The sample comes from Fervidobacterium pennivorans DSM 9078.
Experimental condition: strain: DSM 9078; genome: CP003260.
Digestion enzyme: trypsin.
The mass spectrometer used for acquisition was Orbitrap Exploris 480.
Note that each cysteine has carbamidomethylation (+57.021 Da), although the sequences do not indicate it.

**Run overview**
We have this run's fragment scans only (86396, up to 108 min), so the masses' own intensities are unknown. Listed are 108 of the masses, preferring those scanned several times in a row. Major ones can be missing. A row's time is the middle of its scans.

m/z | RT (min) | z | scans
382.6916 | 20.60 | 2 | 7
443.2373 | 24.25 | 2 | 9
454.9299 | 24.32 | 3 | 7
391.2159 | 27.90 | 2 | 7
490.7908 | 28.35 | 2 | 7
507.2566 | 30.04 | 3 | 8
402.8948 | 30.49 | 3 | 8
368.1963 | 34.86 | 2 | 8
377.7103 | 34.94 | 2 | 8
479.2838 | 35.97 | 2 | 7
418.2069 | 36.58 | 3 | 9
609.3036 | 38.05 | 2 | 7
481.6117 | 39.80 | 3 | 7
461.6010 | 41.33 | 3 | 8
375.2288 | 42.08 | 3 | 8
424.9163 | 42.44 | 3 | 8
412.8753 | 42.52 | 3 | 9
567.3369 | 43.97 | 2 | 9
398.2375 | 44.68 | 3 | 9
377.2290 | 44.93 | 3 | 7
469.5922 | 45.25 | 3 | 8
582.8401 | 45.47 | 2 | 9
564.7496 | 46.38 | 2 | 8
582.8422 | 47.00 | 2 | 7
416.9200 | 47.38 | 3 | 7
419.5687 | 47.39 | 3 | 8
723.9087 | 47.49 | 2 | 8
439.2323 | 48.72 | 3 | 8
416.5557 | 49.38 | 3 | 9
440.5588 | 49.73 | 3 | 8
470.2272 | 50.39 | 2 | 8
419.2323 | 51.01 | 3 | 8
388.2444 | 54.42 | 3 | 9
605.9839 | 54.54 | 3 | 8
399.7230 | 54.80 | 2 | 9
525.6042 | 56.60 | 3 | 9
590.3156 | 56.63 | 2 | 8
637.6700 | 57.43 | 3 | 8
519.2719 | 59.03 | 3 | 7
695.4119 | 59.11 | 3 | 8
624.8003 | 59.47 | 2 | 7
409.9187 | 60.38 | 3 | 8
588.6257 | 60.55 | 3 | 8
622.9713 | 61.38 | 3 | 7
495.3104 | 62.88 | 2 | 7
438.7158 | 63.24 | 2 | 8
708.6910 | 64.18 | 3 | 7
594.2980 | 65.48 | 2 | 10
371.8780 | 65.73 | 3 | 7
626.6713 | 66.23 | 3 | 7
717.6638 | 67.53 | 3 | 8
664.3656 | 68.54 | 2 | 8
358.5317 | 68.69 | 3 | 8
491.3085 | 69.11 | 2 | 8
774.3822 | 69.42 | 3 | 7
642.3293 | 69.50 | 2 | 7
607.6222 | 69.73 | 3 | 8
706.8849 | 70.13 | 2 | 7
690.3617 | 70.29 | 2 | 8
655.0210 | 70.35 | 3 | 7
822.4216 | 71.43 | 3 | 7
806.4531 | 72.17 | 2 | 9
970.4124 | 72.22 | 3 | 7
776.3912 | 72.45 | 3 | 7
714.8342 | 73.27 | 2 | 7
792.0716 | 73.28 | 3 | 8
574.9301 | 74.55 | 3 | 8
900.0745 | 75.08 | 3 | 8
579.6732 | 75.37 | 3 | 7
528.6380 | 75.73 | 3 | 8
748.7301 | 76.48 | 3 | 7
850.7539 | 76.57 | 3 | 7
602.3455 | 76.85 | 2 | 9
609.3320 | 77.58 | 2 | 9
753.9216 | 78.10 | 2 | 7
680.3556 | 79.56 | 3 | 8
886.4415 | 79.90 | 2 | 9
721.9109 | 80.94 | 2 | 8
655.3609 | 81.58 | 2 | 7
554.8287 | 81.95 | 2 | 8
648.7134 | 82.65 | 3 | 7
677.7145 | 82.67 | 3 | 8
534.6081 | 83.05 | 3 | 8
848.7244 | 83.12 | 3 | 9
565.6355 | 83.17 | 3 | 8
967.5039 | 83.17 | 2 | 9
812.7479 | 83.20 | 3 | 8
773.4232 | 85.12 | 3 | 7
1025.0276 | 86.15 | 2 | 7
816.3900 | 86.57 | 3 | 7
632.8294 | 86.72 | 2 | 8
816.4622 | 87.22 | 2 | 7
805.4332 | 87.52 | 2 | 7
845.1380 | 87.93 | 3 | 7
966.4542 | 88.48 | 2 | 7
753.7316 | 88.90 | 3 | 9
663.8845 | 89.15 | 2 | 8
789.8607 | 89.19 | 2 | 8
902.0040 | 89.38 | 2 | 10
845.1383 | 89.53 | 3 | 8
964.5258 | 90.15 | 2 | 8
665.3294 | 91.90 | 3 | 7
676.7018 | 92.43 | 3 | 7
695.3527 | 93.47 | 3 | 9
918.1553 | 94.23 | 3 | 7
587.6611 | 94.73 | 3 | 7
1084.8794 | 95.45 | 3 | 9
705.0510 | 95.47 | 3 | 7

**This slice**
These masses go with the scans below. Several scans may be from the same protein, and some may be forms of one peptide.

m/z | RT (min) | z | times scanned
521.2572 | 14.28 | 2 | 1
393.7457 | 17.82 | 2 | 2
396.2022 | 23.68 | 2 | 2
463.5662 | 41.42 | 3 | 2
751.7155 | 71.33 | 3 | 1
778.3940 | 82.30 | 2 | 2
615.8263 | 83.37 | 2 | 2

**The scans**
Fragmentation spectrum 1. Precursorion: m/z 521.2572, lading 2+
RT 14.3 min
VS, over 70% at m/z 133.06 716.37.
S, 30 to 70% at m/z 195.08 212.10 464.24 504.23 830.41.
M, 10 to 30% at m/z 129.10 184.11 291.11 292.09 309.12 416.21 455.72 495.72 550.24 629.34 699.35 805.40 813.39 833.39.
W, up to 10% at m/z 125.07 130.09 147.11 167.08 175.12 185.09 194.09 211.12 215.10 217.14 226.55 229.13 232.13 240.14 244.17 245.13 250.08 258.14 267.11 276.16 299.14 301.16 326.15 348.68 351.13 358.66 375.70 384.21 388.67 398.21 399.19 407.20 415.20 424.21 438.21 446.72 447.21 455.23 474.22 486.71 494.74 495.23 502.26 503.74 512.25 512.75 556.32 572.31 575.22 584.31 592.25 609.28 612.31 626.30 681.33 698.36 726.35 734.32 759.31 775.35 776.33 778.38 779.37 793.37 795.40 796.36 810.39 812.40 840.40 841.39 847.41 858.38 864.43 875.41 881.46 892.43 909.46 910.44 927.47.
Plausible peptides:
* NPNSGRPSVN: 99%
Source protein: ClpP class periplasmic serine protease (Ferpe_1168, H9UCM2)
Matched peaks:
133.06	y1
167.08	internal-PS-H2O
184.11	a2
185.09	internal-PS
194.09	b2-H2O
195.08	b2-NH3
212.10	b2
215.10	y2-NH3
232.13	y2
299.14	internal-PNS
301.16	internal-SGR
309.12	b3-NH3
326.15	b3
398.21	y4-H2O
399.19	y4-NH3
407.20	y8-NH3++
415.20	internal-NSGR
416.21	y4
446.72	b9-NH3++
455.23	b9++
455.72	y9-NH3++
464.24	y9++
512.25	prec-H2O++
512.75	prec-NH3++
572.31	y5
609.28	b6-NH3
612.31	y6-NH3
626.30	b6
629.34	y6
698.36	y7-H2O
699.35	y7-NH3
716.37	y7
793.37	b8-NH3
810.39	b8
812.40	y8-H2O
813.39	y8-NH3
830.41	y8
881.46	a9
892.43	b9-NH3
909.46	b9
910.44	y9-NH3
927.47	y9

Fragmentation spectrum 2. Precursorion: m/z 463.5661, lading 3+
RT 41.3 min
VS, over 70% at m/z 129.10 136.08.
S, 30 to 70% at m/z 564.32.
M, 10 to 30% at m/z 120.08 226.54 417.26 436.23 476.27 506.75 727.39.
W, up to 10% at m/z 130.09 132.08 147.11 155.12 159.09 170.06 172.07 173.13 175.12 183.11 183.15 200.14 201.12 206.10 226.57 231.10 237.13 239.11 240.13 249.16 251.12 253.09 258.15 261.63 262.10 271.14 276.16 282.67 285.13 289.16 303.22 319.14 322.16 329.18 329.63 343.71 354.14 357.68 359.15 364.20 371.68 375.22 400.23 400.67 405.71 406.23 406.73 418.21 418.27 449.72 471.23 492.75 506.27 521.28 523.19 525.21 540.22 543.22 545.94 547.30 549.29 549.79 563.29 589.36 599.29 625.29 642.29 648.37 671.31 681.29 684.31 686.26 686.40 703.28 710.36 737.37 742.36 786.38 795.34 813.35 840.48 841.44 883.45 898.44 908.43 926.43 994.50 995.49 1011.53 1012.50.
Plausible peptides:
* WTHDYPITVEK: 99%
Source protein: ClpP class periplasmic serine protease (Ferpe_1168, H9UCM2)
Matched peaks:
129.10	y1-H2O
130.09	y1-NH3
136.08	imm Y
147.11	y1
159.09	imm W
258.15	y2-H2O
276.16	y2
343.71	y6++
354.14	internal-THD
375.22	y3
400.67	b6++
476.27	y4
540.22	b4
589.36	y5
686.40	y6
703.28	b5

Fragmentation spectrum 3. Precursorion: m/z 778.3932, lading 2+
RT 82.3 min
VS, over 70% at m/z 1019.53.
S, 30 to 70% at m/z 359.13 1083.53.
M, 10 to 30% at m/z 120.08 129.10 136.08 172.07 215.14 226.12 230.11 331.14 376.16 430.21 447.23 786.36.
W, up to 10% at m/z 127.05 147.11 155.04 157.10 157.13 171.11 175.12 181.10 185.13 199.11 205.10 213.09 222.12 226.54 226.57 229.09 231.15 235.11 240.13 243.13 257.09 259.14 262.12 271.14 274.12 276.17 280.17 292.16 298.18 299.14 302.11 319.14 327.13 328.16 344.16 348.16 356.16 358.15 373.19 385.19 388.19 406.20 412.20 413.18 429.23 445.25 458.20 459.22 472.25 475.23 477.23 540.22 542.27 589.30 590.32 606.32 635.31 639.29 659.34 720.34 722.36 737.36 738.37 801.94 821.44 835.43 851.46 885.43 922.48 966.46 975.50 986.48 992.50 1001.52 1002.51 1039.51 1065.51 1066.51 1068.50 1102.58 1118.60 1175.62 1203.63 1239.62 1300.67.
Plausible peptides:
* EIYALMSLYKNPN: 95%
Source protein: ClpP class periplasmic serine protease (Ferpe_1168, H9UCM2)
Matched peaks:
136.08	imm Y
213.09	y2-NH3
215.14	a2
230.11	y2
243.13	b2
327.13	y3-NH3
344.16	y3
388.19	b3-H2O
459.22	b4-H2O
472.25	y4
475.23	y8-NH3++
477.23	b4
590.32	b5
635.31	y5
835.43	y7
966.46	y8

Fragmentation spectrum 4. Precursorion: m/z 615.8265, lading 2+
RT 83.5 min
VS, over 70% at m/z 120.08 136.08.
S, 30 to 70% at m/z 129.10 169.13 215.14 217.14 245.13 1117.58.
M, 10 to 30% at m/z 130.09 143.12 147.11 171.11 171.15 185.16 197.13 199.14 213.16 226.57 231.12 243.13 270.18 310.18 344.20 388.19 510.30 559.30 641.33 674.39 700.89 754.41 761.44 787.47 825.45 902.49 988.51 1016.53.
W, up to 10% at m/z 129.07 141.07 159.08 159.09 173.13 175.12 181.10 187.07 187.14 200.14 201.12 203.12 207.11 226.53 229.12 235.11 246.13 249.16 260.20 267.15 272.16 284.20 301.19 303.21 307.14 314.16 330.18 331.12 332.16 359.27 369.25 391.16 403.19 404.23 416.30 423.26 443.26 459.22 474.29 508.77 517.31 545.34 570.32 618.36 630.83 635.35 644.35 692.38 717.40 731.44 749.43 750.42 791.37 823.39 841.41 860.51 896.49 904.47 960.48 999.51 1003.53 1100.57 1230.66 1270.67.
Against scan 3, the neutral mass is about 325.13 Da lighter. Shared peaks include scan 3's b2. Moved by the same mass: scan 3's y5 to 310.18 (y2 here), y7 to 510.30 (y4 here), y8 to 641.33 (y5 here).
Plausible peptides:
* EIYALMSLYK: 99%
Source protein: ClpP class periplasmic serine protease (Ferpe_1168, H9UCM2)
Matched peaks:
129.10	y1-H2O
130.09	y1-NH3
136.08	imm Y
147.11	y1
215.14	a2
243.13	b2
310.18	y2
332.16	internal-LMS
388.19	b3-H2O
404.23	y7-H2O++
423.26	y3
459.22	b4-H2O
510.30	y4
641.33	y5
754.41	y6
825.45	y7
988.51	y8
Likely also present: LMVVLGITNDIEEIRK/3 at m/z 615.02, with b2 245.13, y2 303.21, b3 344.20, y3 416.30, b4 443.26, y4 545.34, y5 674.39, y6 787.47, y7 902.49, y8 1016.53, y9 1117.58, y10 1230.66

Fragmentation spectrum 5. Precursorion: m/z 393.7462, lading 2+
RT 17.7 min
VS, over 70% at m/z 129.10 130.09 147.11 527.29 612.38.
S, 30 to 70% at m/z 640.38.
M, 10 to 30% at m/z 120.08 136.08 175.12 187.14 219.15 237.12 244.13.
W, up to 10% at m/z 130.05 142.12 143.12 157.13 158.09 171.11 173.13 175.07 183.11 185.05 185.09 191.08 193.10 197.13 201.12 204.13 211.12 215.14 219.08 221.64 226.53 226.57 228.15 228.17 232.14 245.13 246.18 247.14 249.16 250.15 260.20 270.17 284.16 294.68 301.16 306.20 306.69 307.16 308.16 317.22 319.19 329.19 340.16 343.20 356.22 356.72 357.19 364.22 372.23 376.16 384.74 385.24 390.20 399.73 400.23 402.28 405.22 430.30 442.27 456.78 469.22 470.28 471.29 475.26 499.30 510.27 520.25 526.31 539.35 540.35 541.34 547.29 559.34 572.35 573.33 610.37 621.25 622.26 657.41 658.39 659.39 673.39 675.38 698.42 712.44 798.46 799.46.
Plausible peptides:
* ARELGIK: 90%
* ARELGLK: 10%
Source protein: ClpP class periplasmic serine protease (Ferpe_1168, H9UCM2)
Matched peaks, assuming the first:
129.10	y1-H2O
130.09	y1-NH3
143.12	internal-LG-CO
147.11	y1
171.11	internal-LG
211.12	b2-NH3
228.15	b2
260.20	y2
317.22	y3
329.19	a3
340.16	b3-NH3
357.19	b3
384.74	prec-H2O++
430.30	y4
442.27	a4
470.28	b4
499.30	a5
510.27	b5-NH3
527.29	b5
541.34	y5-H2O
559.34	y5
612.38	a6
640.38	b6
698.42	y6-NH3

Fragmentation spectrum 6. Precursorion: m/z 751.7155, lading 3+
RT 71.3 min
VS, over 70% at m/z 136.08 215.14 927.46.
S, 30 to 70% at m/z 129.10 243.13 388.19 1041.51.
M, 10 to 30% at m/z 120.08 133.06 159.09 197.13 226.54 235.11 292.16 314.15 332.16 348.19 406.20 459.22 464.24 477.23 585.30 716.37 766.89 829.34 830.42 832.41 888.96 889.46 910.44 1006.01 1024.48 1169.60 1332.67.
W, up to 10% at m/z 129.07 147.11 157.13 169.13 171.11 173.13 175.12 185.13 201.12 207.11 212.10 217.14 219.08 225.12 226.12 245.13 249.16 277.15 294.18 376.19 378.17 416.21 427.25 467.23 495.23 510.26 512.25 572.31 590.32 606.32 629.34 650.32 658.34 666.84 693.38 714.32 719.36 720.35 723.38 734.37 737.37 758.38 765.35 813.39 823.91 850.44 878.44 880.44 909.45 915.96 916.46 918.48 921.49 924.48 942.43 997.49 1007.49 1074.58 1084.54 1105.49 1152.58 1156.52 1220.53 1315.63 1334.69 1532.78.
Relative to scan 3, the neutral mass is about 697.35 Da heavier. The peaks in common include that scan's b2, b4 and b5. Moved by the same mass: that scan's y2 to 927.46 (y9 here), y3 to 1041.51 (y10 here), y4 to 1169.60 (y11 here), y5 to 1332.67 (y12 here), y7 to 1532.78 (y14 here).
Plausible peptides:
* EIYALMSLYKNPNSGRPSVN: 99%
Source protein: ClpP class periplasmic serine protease (Ferpe_1168, H9UCM2)
Matched peaks:
133.06	y1
136.08	imm Y
157.13	internal-AL-CO
173.13	internal-SL-CO
185.13	internal-AL
201.12	internal-SL
207.11	internal-YA-CO
212.10	internal-NP
215.14	a2
217.14	internal-LM-CO
219.08	internal-MS
225.12	b2-H2O
235.11	internal-YA
243.13	b2
245.13	internal-LM
249.16	internal-IY-CO
277.15	internal-IY
292.16	internal-YK
314.15	internal-LMS-H2O
332.16	internal-LMS
348.19	internal-IYA
388.19	b3-H2O
406.20	b3
416.21	y4
459.22	b4-H2O
464.24	y9++
477.23	b4
495.23	internal-MSLY
512.25	y10-H2O++
585.30	y11++
590.32	b5
629.34	y6
666.84	y12++
716.37	y7
723.38	y13++
758.38	y14-NH3++
766.89	y14++
813.39	y8-NH3
823.91	y15-NH3++
832.41	y15++
880.44	y16-NH3++
888.96	y16++
889.46	y16++ M+1
909.45	y9-H2O
910.44	y9-NH3
915.96	y17-NH3++
916.46	y17-NH3++ M+1
924.48	y17++
927.46	y9
997.49	y18-NH3++
1006.01	y18++
1024.48	y10-NH3
1041.51	y10
1084.54	b9
1152.58	y11-NH3
1169.60	y11
1315.63	y12-NH3
1332.67	y12
1532.78	y14

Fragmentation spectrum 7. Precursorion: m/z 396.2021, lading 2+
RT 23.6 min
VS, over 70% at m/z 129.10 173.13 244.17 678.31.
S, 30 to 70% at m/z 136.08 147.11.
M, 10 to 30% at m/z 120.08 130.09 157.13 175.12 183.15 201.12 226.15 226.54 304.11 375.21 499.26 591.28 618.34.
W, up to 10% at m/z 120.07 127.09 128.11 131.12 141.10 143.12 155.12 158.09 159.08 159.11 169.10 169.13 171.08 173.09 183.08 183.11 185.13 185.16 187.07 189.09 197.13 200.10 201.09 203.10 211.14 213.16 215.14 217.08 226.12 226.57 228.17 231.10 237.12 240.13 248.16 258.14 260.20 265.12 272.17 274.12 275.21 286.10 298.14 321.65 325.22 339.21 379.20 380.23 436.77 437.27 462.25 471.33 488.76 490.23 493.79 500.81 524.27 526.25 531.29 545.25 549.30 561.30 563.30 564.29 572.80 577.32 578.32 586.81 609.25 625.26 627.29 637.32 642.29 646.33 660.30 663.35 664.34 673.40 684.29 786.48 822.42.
Plausible peptides:
* ISTDMPK: 99%
Source protein: ClpP class periplasmic serine protease (Ferpe_1168, H9UCM2)
Matched peaks:
129.10	y1-H2O
130.09	y1-NH3
147.11	y1
171.08	internal-ST-H2O
173.13	a2
183.11	b2-H2O
189.09	internal-ST
201.12	b2
217.08	internal-TD
226.15	y2-H2O
244.17	y2
286.10	internal-STD-H2O
304.11	internal-STD
375.21	y3
490.23	y4
591.28	y5
660.30	y6-H2O
678.31	y6

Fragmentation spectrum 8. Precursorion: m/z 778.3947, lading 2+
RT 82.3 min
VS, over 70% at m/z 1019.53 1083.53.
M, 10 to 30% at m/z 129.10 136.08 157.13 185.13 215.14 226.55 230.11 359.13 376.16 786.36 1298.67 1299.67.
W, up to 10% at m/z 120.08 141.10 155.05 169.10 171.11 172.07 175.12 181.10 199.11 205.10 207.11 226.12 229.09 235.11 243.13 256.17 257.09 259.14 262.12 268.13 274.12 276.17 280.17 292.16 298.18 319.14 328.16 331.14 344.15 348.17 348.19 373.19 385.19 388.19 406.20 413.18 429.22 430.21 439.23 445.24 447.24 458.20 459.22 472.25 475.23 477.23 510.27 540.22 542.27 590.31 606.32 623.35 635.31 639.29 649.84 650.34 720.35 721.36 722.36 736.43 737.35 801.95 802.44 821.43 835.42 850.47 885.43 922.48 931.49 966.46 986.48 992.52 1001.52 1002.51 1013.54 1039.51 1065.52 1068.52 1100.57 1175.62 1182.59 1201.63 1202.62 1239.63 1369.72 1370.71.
Same precursor as scan 3 and at about the same time. Shared peaks include that scan's b4, b5, y2, y3, y4, y5, y7 and y8.
Plausible peptides:
* EIYALMSLYKNPN: 90%
Source protein: ClpP class periplasmic serine protease (Ferpe_1168, H9UCM2)
Matched peaks:
136.08	imm Y
215.14	a2
230.11	y2
243.13	b2
344.15	y3
388.19	b3-H2O
406.20	b3
459.22	b4-H2O
472.25	y4
475.23	y8-NH3++
477.23	b4
590.31	b5
635.31	y5
721.36	b6
835.42	y7
966.46	y8

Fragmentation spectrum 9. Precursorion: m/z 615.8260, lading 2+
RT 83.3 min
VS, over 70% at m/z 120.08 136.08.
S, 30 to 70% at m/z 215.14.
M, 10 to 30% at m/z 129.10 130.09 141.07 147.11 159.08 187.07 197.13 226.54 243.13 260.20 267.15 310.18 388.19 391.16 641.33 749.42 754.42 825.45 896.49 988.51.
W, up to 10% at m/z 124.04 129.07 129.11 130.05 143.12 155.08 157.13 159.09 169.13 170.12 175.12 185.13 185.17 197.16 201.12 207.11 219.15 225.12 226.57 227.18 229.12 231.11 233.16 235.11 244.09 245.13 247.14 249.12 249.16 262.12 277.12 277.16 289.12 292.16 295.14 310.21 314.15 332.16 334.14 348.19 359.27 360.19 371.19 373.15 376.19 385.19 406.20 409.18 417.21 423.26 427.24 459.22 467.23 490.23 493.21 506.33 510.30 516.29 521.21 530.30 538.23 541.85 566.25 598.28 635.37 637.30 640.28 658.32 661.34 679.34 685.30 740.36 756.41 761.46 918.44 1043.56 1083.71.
Same precursor as scan 4 and at about the same time. Shared peaks include scan 4's y1, y2, y3, y4, y5, y6, y7 and y8.
Plausible peptides:
* EIYALMSLYK: 99%
Source protein: ClpP class periplasmic serine protease (Ferpe_1168, H9UCM2)
Matched peaks:
129.10	y1-H2O
130.09	y1-NH3
136.08	imm Y
147.11	y1
215.14	a2
225.12	b2-H2O
243.13	b2
292.16	y2-H2O
310.18	y2
314.15	internal-LMS-H2O
332.16	internal-LMS
348.19	internal-IYA
388.19	b3-H2O
406.20	b3
423.26	y3
459.22	b4-H2O
510.30	y4
641.33	y5
754.42	y6
825.45	y7
988.51	y8
Likely also present: GEFFNEFVIK/2 at m/z 615.31, with b2 187.07, y2 260.20, b3 334.14, y3 359.27, y4 506.33, y5 635.37, y6 749.42, y7 896.49, y8 1043.56

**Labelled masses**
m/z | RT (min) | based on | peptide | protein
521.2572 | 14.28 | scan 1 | NPNSGRPSVN | ClpP class periplasmic serine protease (H9UCM2)
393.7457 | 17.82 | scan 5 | ARELGIK | ClpP class periplasmic serine protease (H9UCM2)
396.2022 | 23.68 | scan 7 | ISTDMPK | ClpP class periplasmic serine protease (H9UCM2)
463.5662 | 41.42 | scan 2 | WTHDYPITVEK | ClpP class periplasmic serine protease (H9UCM2)
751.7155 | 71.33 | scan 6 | EIYALMSLYKNPNSGRPSVN | ClpP class periplasmic serine protease (H9UCM2)
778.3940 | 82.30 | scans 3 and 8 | EIYALMSLYKNPN | ClpP class periplasmic serine protease (H9UCM2)
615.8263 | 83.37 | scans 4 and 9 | EIYALMSLYK | ClpP class periplasmic serine protease (H9UCM2)

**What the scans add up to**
- Scans 1, 2, 3, 4, 5, 6, 7, 8 and 9: 7 peptides of ClpP class periplasmic serine protease (Ferpe_1168, H9UCM2). These scans cover residues 222-266 of its 275 residues.